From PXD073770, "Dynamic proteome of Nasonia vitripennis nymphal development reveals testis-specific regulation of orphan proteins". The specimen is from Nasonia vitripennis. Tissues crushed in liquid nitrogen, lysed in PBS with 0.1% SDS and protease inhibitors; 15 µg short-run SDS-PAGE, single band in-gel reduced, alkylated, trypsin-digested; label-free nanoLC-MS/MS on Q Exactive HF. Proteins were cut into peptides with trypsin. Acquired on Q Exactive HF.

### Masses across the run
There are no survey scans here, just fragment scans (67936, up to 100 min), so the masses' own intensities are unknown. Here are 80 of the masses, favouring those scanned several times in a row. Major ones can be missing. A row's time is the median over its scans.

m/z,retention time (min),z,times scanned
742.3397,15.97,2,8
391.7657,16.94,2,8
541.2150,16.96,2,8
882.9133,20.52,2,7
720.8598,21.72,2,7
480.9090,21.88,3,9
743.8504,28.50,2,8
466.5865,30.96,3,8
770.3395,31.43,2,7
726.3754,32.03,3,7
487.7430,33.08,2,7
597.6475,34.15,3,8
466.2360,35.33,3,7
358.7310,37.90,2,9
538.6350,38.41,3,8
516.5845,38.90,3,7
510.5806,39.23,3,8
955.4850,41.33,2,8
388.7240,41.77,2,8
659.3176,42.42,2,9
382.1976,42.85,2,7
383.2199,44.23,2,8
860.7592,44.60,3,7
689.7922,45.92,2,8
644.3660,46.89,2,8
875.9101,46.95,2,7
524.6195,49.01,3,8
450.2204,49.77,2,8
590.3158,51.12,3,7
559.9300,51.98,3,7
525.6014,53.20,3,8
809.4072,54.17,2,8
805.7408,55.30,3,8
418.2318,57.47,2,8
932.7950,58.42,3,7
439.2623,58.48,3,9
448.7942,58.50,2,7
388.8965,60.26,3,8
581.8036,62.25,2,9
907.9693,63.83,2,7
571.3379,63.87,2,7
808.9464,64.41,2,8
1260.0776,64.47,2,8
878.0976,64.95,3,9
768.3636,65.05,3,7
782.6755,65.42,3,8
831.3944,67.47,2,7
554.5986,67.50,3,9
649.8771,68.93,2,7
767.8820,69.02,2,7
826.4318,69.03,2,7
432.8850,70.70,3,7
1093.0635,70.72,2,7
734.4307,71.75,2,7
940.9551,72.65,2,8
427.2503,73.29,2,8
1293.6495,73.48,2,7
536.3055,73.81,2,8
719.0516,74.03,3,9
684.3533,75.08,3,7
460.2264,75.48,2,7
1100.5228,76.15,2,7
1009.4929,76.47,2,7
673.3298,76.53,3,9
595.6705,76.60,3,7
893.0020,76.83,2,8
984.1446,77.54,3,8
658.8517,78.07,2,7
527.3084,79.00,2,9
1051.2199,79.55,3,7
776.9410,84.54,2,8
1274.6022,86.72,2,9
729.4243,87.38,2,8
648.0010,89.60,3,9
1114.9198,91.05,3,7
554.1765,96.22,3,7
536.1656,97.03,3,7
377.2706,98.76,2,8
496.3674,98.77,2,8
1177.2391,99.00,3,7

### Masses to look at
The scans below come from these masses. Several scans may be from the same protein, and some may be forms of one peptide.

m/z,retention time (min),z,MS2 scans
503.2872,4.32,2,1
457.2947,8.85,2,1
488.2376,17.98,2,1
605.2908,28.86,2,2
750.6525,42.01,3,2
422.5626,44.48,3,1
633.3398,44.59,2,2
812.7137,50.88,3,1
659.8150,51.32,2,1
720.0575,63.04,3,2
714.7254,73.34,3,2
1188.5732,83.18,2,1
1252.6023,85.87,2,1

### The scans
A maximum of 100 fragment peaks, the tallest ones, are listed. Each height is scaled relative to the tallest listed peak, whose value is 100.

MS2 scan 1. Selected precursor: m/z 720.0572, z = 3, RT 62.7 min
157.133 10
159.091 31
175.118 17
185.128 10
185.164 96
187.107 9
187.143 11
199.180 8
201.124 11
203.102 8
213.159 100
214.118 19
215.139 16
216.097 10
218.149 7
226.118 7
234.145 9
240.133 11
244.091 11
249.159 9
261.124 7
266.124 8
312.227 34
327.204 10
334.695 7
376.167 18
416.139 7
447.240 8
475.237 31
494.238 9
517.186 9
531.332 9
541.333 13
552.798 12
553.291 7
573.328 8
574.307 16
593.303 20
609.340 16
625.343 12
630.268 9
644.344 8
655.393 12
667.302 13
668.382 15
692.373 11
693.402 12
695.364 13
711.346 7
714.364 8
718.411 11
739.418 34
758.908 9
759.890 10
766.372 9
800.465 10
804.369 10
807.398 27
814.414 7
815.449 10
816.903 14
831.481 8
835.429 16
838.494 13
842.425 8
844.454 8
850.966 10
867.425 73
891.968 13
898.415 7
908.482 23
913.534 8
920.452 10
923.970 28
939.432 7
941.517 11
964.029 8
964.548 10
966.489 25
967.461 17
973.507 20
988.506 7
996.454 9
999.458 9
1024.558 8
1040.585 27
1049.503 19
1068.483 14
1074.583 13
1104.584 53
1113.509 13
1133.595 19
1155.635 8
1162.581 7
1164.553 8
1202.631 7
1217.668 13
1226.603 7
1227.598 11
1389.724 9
Putative IDs: {"VLVITNEGDLPYM(ox)RPPLSK": "confident"}
Protein: Apoptosis-inducing factor 1, mitochondrial (A0A7M7GBC5)
Interpreted peaks: 234.145 is y2+, 541.333 is y5+, 1104.584 is y9+, 552.798 is y9++, 1217.668 is y10+, 609.340 is y10++, 1389.724 is y12+, 695.364 is y12++, 759.890 is y13++, 816.903 is y14++, 867.425 is y15++, 923.970 is y16++, 973.507 is y17++, 213.159 is b2+, 312.227 is b3+, 1040.585 is y9-CH4SO+, 835.429 is y15-CH4SO++, 891.968 is y16-CH4SO++, 185.164 is a2+, 416.139 is int(NEGD)
Probably co-isolated: VNLM(ox)VTVVDYDR, 2+, precursor 720.36. Ions: 175.118 is y1+, 214.118 is b2+, 327.204 is b3+, 667.302 is y5+, 766.372 is y6+, 966.489 is y8+, 1226.603 is y10+

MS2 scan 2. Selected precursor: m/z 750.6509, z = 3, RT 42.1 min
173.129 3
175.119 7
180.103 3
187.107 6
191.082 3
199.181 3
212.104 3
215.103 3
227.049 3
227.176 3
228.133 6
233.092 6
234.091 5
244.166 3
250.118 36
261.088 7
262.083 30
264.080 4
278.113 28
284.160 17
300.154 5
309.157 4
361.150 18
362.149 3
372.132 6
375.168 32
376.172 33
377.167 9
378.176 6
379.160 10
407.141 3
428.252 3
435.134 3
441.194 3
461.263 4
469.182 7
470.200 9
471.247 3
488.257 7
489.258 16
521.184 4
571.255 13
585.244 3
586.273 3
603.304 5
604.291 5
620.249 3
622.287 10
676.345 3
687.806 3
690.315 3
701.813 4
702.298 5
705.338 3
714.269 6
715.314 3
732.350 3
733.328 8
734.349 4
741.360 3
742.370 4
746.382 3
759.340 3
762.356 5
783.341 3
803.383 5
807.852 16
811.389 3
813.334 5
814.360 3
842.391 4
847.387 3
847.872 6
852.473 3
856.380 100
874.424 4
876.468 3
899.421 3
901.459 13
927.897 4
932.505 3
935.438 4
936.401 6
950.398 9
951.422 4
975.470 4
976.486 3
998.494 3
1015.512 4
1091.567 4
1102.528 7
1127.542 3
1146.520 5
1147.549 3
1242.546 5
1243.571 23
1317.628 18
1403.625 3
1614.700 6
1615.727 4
Putative IDs: {"NYTC(cam)PPNC(cam)PPVHVEDC(cam)YK": "confident"}
Protein: Apoptosis-inducing factor 1, mitochondrial (A0A7M7GBC5)
Interpreted peaks: 470.200 is y3+, 585.244 is y4+, 714.269 is y5+, 813.334 is y6+, 950.398 is y7+, 1146.520 is y9+, 1243.571 is y10+, 622.287 is y10++, 1403.625 is y11+, 702.298 is y11++, 759.340 is y12++, 1614.700 is y13+, 807.852 is y13++, 856.380 is y14++, 936.401 is y15++, 278.113 is b2+, 379.160 is b3+, 847.387 is y14-H2O++, 847.872 is y14-NH3++, 927.897 is y15-NH3++, 261.088 is b2-NH3+, 361.150 is b3-H2O+, 521.184 is b4-H2O+, 250.118 is a2+, 212.104 is int(PN), 234.091 is int(TC(cam)-CO), 262.083 is int(TC(cam)), 309.157 is int(PPN), 372.132 is int(PNC(cam)), 469.182 is int(C(cam)PPN)

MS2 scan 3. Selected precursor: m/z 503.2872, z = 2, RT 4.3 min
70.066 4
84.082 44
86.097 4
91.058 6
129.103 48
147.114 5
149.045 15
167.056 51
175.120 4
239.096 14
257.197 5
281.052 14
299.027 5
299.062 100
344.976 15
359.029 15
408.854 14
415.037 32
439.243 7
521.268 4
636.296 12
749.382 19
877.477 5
Putative IDs: {"KKIDTSTGR": "probable"}
Protein: Apoptosis-inducing factor 1, mitochondrial (A0A7M7GBC5)
Interpreted peaks: 175.120 is y1+, 521.268 is y5+, 636.296 is y6+, 749.382 is y7+, 877.477 is y8+, 439.243 is y8++, 257.197 is b2+, 84.082 is Imm-K-NH3, 86.097 is Imm-L/I

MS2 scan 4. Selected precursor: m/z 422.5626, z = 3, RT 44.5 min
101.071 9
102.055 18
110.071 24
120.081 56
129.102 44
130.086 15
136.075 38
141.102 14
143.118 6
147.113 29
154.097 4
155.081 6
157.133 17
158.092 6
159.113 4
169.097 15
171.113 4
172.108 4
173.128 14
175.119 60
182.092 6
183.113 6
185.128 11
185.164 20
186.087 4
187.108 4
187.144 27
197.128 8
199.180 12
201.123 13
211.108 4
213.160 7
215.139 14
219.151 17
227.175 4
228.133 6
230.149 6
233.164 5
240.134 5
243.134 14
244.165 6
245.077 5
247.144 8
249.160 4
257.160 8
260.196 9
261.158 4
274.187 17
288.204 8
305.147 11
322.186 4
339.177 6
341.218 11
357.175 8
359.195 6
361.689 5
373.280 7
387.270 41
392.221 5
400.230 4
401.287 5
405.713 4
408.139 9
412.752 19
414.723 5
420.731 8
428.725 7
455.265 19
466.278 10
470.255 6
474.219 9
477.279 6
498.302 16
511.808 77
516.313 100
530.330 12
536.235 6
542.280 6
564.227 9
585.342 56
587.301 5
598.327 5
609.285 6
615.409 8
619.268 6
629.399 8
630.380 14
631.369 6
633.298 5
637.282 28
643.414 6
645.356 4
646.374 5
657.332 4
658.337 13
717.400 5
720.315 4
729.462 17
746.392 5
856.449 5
Putative IDs: {"TKEDYIELVR": "confident"}
Protein: Apoptosis-inducing factor 1, mitochondrial (A0A7M7GBC5)
Interpreted peaks: 175.119 is y1+, 274.187 is y2+, 387.270 is y3+, 516.313 is y4+, 629.399 is y5+, 230.149 is b2+, 359.195 is b3+, 474.219 is b4+, 637.282 is b5+, 158.092 is y1-NH3+, 257.160 is y2-NH3+, 498.302 is y4-H2O+, 619.268 is b5-H2O+, 609.285 is a5+, 408.139 is int(EDY), 536.235 is int(KEDY), 102.055 is Imm-E, 136.075 is Imm-Y

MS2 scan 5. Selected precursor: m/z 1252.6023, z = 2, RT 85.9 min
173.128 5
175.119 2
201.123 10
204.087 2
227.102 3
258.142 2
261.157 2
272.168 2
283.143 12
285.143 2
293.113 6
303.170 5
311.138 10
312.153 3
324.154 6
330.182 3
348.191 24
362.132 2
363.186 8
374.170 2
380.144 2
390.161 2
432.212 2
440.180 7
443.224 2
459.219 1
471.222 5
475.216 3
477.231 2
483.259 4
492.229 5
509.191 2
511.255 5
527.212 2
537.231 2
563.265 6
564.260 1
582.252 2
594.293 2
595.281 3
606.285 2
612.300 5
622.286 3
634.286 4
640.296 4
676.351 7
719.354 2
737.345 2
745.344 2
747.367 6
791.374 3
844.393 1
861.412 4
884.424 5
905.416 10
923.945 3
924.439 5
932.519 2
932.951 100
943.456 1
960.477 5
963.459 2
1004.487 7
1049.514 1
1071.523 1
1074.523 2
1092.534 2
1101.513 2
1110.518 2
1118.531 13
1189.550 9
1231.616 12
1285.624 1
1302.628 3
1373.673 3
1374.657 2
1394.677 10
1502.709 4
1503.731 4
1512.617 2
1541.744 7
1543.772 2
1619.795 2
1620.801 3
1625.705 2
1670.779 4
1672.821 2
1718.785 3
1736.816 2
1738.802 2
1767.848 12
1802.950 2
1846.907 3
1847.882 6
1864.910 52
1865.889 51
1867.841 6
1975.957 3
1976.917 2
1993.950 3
Putative IDs: {"SLFYEPPEFYLNVNDLAESEK": "confident"}
Protein: Apoptosis-inducing factor 1, mitochondrial (A0A7M7GBC5)
Interpreted peaks: 363.186 is y3+, 492.229 is y4+, 563.265 is y5+, 676.351 is y6+, 791.374 is y7+, 905.416 is y8+, 1004.487 is y9+, 1118.531 is y10+, 1231.616 is y11+, 1394.677 is y12+, 1541.744 is y13+, 1670.779 is y14+, 1767.848 is y15+, 884.424 is y15++, 932.951 is y16++, 1993.950 is y17+, 201.123 is b2+, 348.191 is b3+, 511.255 is b4+, 640.296 is b5+, 737.345 is b6+, 1110.518 is b9+, 258.142 is y2-H2O+, 1101.513 is y10-NH3+, 1847.882 is y16-NH3+, 923.945 is y16-H2O++, 924.439 is y16-NH3++, 1976.917 is y17-NH3+, 330.182 is b3-H2O+, 622.286 is b5-H2O+, 173.128 is a2+, 483.259 is a4+, 612.300 is a5+, 227.102 is int(EP), 283.143 is int(FY-CO), 293.113 is int(YE), 311.138 is int(FY), 324.154 is int(EPP), 374.170 is int(PEF), 440.180 is int(FYE), 471.222 is int(PPEF), 537.231 is int(FYEP), 634.286 is int(PPEFY), 747.367 is int(PPEFYL)

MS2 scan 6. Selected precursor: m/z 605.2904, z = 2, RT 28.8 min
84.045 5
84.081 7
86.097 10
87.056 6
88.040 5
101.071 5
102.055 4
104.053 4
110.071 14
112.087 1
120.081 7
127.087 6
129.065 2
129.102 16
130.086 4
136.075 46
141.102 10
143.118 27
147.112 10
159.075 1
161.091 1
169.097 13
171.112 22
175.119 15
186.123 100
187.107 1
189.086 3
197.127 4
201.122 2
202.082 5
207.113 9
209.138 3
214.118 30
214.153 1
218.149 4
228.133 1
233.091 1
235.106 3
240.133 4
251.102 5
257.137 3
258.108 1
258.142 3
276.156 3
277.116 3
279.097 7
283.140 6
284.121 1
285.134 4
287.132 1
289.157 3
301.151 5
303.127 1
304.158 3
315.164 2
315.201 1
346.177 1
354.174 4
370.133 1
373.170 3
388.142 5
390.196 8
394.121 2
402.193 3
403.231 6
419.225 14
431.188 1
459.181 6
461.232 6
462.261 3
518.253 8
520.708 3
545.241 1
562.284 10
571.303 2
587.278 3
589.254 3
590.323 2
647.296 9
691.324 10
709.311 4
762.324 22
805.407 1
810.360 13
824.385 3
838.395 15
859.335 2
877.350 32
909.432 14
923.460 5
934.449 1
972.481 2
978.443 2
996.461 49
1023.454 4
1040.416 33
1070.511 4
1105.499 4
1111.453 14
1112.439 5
Putative IDs: {"NVSAFETANEK": "confident"}
Protein: Apoptosis-inducing factor 1, mitochondrial (A0A7M7GBC5)
Interpreted peaks: 147.112 is y1+, 276.156 is y2+, 390.196 is y3+, 461.232 is y4+, 562.284 is y5+, 691.324 is y6+, 838.395 is y7+, 909.432 is y8+, 996.461 is y9+, 214.118 is b2+, 301.151 is b3+, 129.102 is y1-H2O+, 130.086 is y1-NH3+, 258.142 is y2-H2O+, 373.170 is y3-NH3+, 978.443 is y9-H2O+, 283.140 is b3-H2O+, 284.121 is b3-NH3+, 354.174 is b4-H2O+, 87.056 is a1+, 186.123 is a2+, 84.045 is Imm-E-H2O, 84.081 is Imm-K-NH3, 102.055 is Imm-E, 120.081 is Imm-F
Probably co-isolated: VAYDDEDVER, 2+, precursor 605.76. Ions: 171.112 is b2+, 175.119 is y1+, 304.158 is y2+, 403.231 is y3+, 518.253 is y4+, 647.296 is y5+, 762.324 is y6+, 877.350 is y7+, 1040.416 is y8+, 1111.453 is y9+

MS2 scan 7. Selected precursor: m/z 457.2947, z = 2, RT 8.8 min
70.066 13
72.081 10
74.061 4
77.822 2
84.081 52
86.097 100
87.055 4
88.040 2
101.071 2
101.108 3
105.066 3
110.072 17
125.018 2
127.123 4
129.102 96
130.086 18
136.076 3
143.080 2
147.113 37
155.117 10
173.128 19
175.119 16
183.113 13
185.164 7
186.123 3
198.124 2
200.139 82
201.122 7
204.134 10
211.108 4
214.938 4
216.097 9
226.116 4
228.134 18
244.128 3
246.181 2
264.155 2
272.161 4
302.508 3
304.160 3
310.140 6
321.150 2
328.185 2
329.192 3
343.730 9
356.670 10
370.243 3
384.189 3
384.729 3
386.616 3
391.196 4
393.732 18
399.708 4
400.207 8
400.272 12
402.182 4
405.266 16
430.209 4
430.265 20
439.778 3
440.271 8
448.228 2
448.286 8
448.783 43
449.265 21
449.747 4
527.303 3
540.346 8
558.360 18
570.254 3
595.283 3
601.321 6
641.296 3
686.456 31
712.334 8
Putative IDs: {"NIKKPSVK": "confident"}
Protein: Apoptosis-inducing factor 1, mitochondrial (A0A7M7GBC5)
Interpreted peaks: 147.113 is y1+, 246.181 is y2+, 430.265 is y4+, 558.360 is y5+, 686.456 is y6+, 343.730 is y6++, 400.272 is y7++, 228.134 is b2+, 129.102 is y1-H2O+, 130.086 is y1-NH3+, 540.346 is y5-H2O+, 211.108 is b2-NH3+, 87.055 is a1+, 200.139 is a2+, 448.286 is p-H2O++, 448.783 is p-NH3++, 70.066 is Imm-P, 72.081 is Imm-V, 84.081 is Imm-K-NH3, 86.097 is Imm-L/I, 101.108 is Imm-K

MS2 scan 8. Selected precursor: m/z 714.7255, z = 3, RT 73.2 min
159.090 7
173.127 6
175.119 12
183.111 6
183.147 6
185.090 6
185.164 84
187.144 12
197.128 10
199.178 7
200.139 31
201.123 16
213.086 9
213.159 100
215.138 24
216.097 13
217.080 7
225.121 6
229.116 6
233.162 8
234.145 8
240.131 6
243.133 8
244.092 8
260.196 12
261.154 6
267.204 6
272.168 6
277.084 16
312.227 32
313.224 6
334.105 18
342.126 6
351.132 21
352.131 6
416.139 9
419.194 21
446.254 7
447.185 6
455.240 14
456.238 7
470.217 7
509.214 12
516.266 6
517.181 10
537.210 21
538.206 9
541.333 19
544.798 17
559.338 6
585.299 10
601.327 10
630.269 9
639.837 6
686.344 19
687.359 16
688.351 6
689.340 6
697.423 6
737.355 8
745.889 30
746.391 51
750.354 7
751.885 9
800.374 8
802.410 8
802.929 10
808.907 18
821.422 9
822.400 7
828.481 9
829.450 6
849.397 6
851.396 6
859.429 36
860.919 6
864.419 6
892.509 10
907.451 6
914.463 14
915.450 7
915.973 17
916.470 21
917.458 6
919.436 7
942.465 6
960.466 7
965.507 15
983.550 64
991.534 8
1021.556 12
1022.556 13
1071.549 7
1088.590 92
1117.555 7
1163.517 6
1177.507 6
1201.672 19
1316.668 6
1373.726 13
Compared with scan 1, the neutral mass is about 16.00 Da lighter. Shared peaks include that scan's b2+, b3+, y2+ and y5+. Shifted by that mass, divided by the ion's charge: scan 1's y9+ to 1088.590, y9++ to 544.798, y10+ to 1201.672, y12+ to 1373.726, y12++ to 687.359.
Putative IDs: {"VLVITNEGDLPYMRPPLSK": "confident"}
Protein: Apoptosis-inducing factor 1, mitochondrial (A0A7M7GBC5)
Interpreted peaks: 234.145 is y2+, 541.333 is y5+, 828.481 is y7+, 991.534 is y8+, 1088.590 is y9+, 544.798 is y9++, 1201.672 is y10+, 1373.726 is y12+, 687.359 is y12++, 751.885 is y13++, 808.907 is y14++, 859.429 is y15++, 915.973 is y16++, 965.507 is y17++, 213.159 is b2+, 312.227 is b3+, 907.451 is y16-NH3++, 185.164 is a2+, 416.139 is int(NEGD), 916.470 is y16++ iso1

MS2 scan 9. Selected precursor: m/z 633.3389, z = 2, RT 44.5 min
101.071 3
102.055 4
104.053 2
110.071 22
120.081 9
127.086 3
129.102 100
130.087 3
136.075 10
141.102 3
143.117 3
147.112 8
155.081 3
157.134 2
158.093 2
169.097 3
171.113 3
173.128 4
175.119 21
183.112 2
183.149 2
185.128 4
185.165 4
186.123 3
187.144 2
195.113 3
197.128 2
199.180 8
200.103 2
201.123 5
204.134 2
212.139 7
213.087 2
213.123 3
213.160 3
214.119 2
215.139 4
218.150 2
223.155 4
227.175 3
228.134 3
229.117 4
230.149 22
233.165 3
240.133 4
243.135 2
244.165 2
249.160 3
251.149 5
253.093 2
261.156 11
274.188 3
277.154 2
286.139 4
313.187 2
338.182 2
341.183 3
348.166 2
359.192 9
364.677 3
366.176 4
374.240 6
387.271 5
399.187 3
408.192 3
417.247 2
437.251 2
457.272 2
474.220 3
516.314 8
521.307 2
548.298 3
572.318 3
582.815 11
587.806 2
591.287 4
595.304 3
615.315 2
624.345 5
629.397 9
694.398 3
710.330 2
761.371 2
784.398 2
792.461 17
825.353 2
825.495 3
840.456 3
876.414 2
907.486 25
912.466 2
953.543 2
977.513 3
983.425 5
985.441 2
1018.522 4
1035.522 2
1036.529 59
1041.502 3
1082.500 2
Same neutral mass as scan 4, at another charge and at about the same time. Recurring here: that scan's b2+, b3+, b4+, y1+, y2+, y3+, y4+ and y5+.
Putative IDs: {"TKEDYIELVR": "confident"}
Protein: Apoptosis-inducing factor 1, mitochondrial (A0A7M7GBC5)
Interpreted peaks: 175.119 is y1+, 274.188 is y2+, 387.271 is y3+, 516.314 is y4+, 629.397 is y5+, 792.461 is y6+, 907.486 is y7+, 1036.529 is y8+, 582.815 is y9++, 230.149 is b2+, 359.192 is b3+, 474.220 is b4+, 158.093 is y1-NH3+, 1018.522 is y8-H2O+, 212.139 is b2-H2O+, 213.123 is b2-NH3+, 341.183 is b3-H2O+, 102.055 is Imm-E, 136.075 is Imm-Y

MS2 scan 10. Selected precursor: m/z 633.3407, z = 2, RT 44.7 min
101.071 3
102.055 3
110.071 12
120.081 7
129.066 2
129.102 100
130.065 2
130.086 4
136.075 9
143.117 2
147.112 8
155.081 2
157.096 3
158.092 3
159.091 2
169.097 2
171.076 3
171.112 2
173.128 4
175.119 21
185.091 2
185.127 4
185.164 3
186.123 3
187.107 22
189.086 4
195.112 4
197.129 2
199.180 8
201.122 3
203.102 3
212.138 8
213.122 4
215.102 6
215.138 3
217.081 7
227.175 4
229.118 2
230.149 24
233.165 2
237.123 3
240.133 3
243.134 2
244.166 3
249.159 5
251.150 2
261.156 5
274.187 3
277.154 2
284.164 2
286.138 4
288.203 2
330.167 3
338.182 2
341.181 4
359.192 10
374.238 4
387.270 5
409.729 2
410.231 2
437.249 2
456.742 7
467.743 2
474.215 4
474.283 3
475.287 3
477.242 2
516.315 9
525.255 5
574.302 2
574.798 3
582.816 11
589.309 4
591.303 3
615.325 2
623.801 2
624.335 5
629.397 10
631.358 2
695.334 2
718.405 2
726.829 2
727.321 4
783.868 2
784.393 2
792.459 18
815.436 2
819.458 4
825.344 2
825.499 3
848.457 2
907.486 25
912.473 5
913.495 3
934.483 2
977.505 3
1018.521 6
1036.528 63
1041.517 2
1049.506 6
The same neutral mass as scan 4, in a different charge state and at about the same time. Recurring here: that scan's b2+, b3+, b4+, y1+, y2+, y3+, y4+ and y5+.
Putative IDs: {"TKEDYIELVR": "confident"}
Protein: Apoptosis-inducing factor 1, mitochondrial (A0A7M7GBC5)
Interpreted peaks: 175.119 is y1+, 274.187 is y2+, 387.270 is y3+, 516.315 is y4+, 629.397 is y5+, 792.459 is y6+, 907.486 is y7+, 1036.528 is y8+, 582.816 is y9++, 230.149 is b2+, 359.192 is b3+, 474.215 is b4+, 158.092 is y1-NH3+, 1018.521 is y8-H2O+, 574.302 is y9-NH3++, 212.138 is b2-H2O+, 213.122 is b2-NH3+, 341.181 is b3-H2O+, 624.335 is p-H2O++, 102.055 is Imm-E, 136.075 is Imm-Y, 574.798 is y9-NH3++ iso1

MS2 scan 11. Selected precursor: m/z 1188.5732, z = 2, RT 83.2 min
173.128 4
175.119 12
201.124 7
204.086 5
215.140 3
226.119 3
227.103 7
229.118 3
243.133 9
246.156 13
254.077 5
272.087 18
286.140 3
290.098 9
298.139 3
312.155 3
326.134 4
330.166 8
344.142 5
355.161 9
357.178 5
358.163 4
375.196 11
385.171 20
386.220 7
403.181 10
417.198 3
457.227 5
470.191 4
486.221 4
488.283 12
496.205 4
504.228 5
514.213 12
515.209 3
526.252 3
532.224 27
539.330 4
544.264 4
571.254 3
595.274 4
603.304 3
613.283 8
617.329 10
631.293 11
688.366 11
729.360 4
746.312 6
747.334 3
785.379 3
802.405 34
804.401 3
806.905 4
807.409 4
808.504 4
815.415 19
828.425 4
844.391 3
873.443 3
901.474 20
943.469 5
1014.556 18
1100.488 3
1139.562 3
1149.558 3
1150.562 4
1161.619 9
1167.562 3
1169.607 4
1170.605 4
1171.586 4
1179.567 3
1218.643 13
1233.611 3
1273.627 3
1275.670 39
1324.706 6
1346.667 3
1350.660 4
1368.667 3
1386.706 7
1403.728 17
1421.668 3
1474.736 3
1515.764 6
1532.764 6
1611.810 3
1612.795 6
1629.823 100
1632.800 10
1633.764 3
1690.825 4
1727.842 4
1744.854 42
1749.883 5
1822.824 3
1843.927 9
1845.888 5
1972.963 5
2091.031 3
Putative IDs: {"DSSLEVDPEQGGFLVNAELEAR with an M+1 precursor": "confident"}
Protein: Apoptosis-inducing factor 1, mitochondrial (A0A7M7GBC5)
Interpreted peaks: 175.119 is y1+, 246.156 is y2+, 375.196 is y3+, 488.283 is y4+, 617.329 is y5+, 688.366 is y6+, 802.405 is y7+, 901.474 is y8+, 1014.556 is y9+, 1161.619 is y10+, 1218.643 is y11+, 1275.670 is y12+, 1403.728 is y13+, 1532.764 is y14+, 1629.823 is y15+, 815.415 is y15++, 1744.854 is y16+, 1843.927 is y17+, 1972.963 is y18+, 290.098 is b3+, 403.181 is b4+, 532.224 is b5+, 631.293 is b6+, 746.312 is b7+, 785.379 is y7-NH3+, 1386.706 is y13-NH3+, 1611.810 is y15-H2O+, 1612.795 is y15-NH3+, 806.905 is y15-NH3++, 272.087 is b3-H2O+, 385.171 is b4-H2O+, 514.213 is b5-H2O+, 613.283 is b6-H2O+, 504.228 is a5+, 1179.567 is p-NH3++, 173.128 is int(SL-CO), 201.124 is int(SL), 215.140 is int(LE-CO), 227.103 is int(PE), 229.118 is int(EV), 243.133 is int(LE), 312.155 is int(VDP), 326.134 is int(EVD-H2O), 330.166 is int(SLE), 344.142 is int(EVD), 355.161 is int(PEQ), 417.198 is int(SSLE), 457.227 is int(LEVD), 470.191 is int(DPEQ), 807.409 is y15-NH3++ iso1

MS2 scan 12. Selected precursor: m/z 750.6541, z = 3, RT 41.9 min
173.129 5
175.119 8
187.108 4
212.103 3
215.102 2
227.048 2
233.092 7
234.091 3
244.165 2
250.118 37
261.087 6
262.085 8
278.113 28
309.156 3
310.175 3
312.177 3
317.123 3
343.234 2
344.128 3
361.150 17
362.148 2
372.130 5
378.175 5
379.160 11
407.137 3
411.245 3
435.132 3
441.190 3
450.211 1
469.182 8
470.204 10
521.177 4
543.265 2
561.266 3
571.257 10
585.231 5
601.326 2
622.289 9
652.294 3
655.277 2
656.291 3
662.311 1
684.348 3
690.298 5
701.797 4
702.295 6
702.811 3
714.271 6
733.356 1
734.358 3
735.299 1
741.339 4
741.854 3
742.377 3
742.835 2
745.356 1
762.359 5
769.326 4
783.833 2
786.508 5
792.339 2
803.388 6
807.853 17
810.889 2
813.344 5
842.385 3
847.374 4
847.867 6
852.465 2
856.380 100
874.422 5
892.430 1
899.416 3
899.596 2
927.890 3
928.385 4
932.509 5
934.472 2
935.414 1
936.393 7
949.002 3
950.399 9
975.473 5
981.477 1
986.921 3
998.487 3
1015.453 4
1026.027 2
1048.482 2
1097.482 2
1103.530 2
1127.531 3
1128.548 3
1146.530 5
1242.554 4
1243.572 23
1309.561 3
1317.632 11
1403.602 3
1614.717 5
Same precursor as scan 2 and at about the same time. Recurring here: scan 2's y7+, y9+, y10+, y10++, y11+, y13++, y14++ and y15++.
Putative IDs: {"NYTC(cam)PPNC(cam)PPVHVEDC(cam)YK": "confident"}
Protein: Apoptosis-inducing factor 1, mitochondrial (A0A7M7GBC5)
Interpreted peaks: 310.175 is y2+, 470.204 is y3+, 585.231 is y4+, 714.271 is y5+, 813.344 is y6+, 950.399 is y7+, 1146.530 is y9+, 1243.572 is y10+, 622.289 is y10++, 1403.602 is y11+, 807.853 is y13++, 856.380 is y14++, 936.393 is y15++, 986.921 is y16++, 278.113 is b2+, 379.160 is b3+, 847.374 is y14-H2O++, 847.867 is y14-NH3++, 927.890 is y15-NH3++, 261.087 is b2-NH3+, 361.150 is b3-H2O+, 521.177 is b4-H2O+, 250.118 is a2+, 212.103 is int(PN), 234.091 is int(TC(cam)-CO), 262.085 is int(TC(cam)), 309.156 is int(PPN), 372.130 is int(PNC(cam)), 469.182 is int(C(cam)PPN), 928.385 is y15-NH3++ iso1

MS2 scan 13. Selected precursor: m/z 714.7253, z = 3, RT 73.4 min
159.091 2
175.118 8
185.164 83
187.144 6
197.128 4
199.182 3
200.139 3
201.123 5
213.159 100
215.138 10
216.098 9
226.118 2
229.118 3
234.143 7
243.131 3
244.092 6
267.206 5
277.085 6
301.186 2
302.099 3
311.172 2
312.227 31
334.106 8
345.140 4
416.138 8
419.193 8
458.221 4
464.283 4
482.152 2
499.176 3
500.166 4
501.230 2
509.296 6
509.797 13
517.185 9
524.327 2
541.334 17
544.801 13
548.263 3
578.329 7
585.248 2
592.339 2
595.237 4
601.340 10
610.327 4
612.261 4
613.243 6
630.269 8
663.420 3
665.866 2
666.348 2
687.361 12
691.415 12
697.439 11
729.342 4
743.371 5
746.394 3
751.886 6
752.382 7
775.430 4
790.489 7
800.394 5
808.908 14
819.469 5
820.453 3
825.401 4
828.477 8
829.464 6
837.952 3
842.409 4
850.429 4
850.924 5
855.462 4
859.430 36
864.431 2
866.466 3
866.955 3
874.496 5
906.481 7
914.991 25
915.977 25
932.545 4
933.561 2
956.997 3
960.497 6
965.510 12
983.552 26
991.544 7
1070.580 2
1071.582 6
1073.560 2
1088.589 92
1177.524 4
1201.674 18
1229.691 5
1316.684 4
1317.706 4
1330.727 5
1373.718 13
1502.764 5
Same precursor as scan 8 and at about the same time. Recurring here: scan 8's y10+, y12+, y12++, y13++, y14++, y15++, y16++ and y17++.
Putative IDs: {"VLVITNEGDLPYMRPPLSK": "confident"}
Protein: Apoptosis-inducing factor 1, mitochondrial (A0A7M7GBC5)
Interpreted peaks: 234.143 is y2+, 541.334 is y5+, 697.439 is y6+, 828.477 is y7+, 991.544 is y8+, 1088.589 is y9+, 544.801 is y9++, 1201.674 is y10+, 601.340 is y10++, 1316.684 is y11+, 1373.718 is y12+, 687.361 is y12++, 1502.764 is y13+, 751.886 is y13++, 808.908 is y14++, 859.430 is y15++, 915.977 is y16++, 965.510 is y17++, 213.159 is b2+, 312.227 is b3+, 1070.580 is y9-H2O+, 592.339 is y10-H2O++, 743.371 is y13-NH3++, 800.394 is y14-NH3++, 850.429 is y15-H2O++, 850.924 is y15-NH3++, 956.997 is y17-NH3++, 185.164 is a2+, 1071.582 is p++, 187.144 is int(IT-CO), 197.128 is int(IT-H2O), 201.123 is int(LS), 215.138 is int(IT), 216.098 is int(TN), 229.118 is int(DL), 244.092 is int(NE), 302.099 is int(EGD), 345.140 is int(TNE), 416.138 is int(NEGD), 458.221 is int(ITNE), 548.263 is int(PYMR), 752.382 is y13++ iso1

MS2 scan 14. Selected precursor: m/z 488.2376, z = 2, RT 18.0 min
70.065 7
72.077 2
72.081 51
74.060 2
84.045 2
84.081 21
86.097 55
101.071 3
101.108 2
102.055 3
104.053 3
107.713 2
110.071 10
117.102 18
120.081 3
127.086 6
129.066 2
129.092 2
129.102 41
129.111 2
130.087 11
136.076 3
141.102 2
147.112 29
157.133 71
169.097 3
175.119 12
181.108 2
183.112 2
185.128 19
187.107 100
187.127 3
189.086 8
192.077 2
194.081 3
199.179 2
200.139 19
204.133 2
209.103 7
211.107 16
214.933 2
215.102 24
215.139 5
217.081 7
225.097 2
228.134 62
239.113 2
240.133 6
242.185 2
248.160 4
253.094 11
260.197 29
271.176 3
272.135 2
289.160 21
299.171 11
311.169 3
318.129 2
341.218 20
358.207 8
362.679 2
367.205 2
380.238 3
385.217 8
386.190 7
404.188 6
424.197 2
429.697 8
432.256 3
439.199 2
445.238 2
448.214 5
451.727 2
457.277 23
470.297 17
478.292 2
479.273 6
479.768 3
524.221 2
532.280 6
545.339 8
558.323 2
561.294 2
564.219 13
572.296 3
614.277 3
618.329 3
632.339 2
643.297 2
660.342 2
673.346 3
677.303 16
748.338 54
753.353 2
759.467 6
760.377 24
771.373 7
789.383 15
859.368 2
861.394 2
Putative IDs: {"VQALC(cam)DNR": "confident"}
Protein: Apoptosis-inducing factor 1, mitochondrial (A0A7M7GBC5)
Interpreted peaks: 175.119 is y1+, 289.160 is y2+, 404.188 is y3+, 564.219 is y4+, 677.303 is y5+, 748.338 is y6+, 228.134 is b2+, 299.171 is b3+, 272.135 is y2-NH3+, 859.368 is y7-NH3+, 429.697 is y7-H2O++, 211.107 is b2-NH3+, 200.139 is a2+, 271.176 is a3+, 72.081 is Imm-V, 84.045 is Imm-Q-NH3, 86.097 is Imm-L/I, 101.071 is Imm-Q

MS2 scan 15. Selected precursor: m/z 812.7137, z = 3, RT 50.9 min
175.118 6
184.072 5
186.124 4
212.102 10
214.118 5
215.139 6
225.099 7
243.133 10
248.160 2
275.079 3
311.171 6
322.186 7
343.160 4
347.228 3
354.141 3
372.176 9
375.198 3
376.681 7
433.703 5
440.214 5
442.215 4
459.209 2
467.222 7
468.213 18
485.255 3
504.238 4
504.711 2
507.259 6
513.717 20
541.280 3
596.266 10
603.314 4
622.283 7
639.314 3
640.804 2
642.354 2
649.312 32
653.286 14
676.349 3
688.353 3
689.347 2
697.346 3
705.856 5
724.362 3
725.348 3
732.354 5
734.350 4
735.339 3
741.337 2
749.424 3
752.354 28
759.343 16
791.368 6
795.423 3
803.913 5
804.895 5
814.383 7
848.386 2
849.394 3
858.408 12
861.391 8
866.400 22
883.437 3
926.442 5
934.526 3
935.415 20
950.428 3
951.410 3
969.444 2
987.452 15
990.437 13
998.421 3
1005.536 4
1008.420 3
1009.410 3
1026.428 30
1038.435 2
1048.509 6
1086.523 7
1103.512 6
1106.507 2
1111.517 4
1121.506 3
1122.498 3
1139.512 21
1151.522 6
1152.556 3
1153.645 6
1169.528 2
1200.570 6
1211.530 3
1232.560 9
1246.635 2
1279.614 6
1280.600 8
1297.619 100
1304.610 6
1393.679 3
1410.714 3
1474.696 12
Putative IDs: {"HSEIEGVNC(cam)IPNVEVHDC(cam)SLK": "confident"}
Protein: Apoptosis-inducing factor 1, mitochondrial (A0A7M7GBC5)
Interpreted peaks: 347.228 is y3+, 507.259 is y4+, 622.283 is y5+, 759.343 is y6+, 858.408 is y7+, 987.452 is y8+, 1086.523 is y9+, 1200.570 is y10+, 1297.619 is y11+, 649.312 is y11++, 1410.714 is y12+, 705.856 is y12++, 225.099 is b2+, 354.141 is b3+, 467.222 is b4+, 596.266 is b5+, 653.286 is b6+, 752.354 is b7+, 376.681 is b7++, 866.400 is b8+, 433.703 is b8++, 1026.428 is b9+, 513.717 is b9++, 1139.512 is b10+, 725.348 is b13++, 741.337 is y6-H2O+, 969.444 is y8-H2O+, 1279.614 is y11-H2O+, 1280.600 is y11-NH3+, 640.804 is y11-NH3++, 1393.679 is y12-NH3+, 697.346 is y12-NH3++, 734.350 is b7-H2O+, 848.386 is b8-H2O+, 1008.420 is b9-H2O+, 1009.410 is b9-NH3+, 504.711 is b9-H2O++, 1121.506 is b10-H2O+, 724.362 is a7+, 1111.517 is a10+, 186.124 is int(VN-CO), 212.102 is int(PN), 214.118 is int(VN), 215.139 is int(EI-CO), 243.133 is int(EI), 275.079 is int(NC(cam)), 311.171 is int(PNV), 343.160 is int(NVE), 372.176 is int(EIE), 440.214 is int(PNVE), 459.209 is int(SEIE)

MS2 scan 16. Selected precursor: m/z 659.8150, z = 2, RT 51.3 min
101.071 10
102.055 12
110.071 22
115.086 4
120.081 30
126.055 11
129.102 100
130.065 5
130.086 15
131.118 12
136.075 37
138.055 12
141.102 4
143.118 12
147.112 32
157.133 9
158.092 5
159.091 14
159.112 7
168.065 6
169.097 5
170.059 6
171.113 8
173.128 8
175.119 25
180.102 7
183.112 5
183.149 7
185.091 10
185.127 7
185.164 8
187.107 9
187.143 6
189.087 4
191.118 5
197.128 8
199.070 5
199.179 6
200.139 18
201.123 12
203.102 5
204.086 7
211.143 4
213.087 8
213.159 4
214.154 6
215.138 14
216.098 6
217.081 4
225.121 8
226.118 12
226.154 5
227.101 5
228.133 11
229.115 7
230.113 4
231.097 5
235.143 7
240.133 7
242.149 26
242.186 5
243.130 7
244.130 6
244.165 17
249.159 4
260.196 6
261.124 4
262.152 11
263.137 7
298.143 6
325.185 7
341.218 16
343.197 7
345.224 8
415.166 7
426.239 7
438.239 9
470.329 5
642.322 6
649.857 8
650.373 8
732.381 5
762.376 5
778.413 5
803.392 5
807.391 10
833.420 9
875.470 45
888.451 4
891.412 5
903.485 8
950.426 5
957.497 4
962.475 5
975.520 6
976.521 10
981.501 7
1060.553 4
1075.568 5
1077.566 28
Putative IDs: no confident match

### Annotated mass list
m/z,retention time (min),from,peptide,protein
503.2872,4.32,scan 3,KKIDTSTGR,"Apoptosis-inducing factor 1, mitochondrial (A0A7M7GBC5)"
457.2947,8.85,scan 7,NIKKPSVK,"Apoptosis-inducing factor 1, mitochondrial (A0A7M7GBC5)"
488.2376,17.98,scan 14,VQALC(cam)DNR,"Apoptosis-inducing factor 1, mitochondrial (A0A7M7GBC5)"
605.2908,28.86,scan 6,NVSAFETANEK,"Apoptosis-inducing factor 1, mitochondrial (A0A7M7GBC5)"
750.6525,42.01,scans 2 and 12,NYTC(cam)PPNC(cam)PPVHVEDC(cam)YK,"Apoptosis-inducing factor 1, mitochondrial (A0A7M7GBC5)"
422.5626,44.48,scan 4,TKEDYIELVR,"Apoptosis-inducing factor 1, mitochondrial (A0A7M7GBC5)"
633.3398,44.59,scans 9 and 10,TKEDYIELVR,"Apoptosis-inducing factor 1, mitochondrial (A0A7M7GBC5)"
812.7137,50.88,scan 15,HSEIEGVNC(cam)IPNVEVHDC(cam)SLK,"Apoptosis-inducing factor 1, mitochondrial (A0A7M7GBC5)"
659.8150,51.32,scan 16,no label,-
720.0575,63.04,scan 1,VLVITNEGDLPYM(ox)RPPLSK,"Apoptosis-inducing factor 1, mitochondrial (A0A7M7GBC5)"
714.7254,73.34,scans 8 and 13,VLVITNEGDLPYMRPPLSK,"Apoptosis-inducing factor 1, mitochondrial (A0A7M7GBC5)"
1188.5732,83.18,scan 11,DSSLEVDPEQGGFLVNAELEAR with an M+1 precursor,"Apoptosis-inducing factor 1, mitochondrial (A0A7M7GBC5)"
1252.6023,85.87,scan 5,SLFYEPPEFYLNVNDLAESEK,"Apoptosis-inducing factor 1, mitochondrial (A0A7M7GBC5)"

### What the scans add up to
- Scans 1, 2, 3, 4, 5, 6, 7, 8, 9, 10, 11, 12, 13, 14 and 15: 10 peptides of Apoptosis-inducing factor 1, mitochondrial (A0A7M7GBC5). These scans cover residues 116-141, 185-193, 237-255, 280-300, 344-354, 364-381, 435-455 and 489-510 of its 712 residues.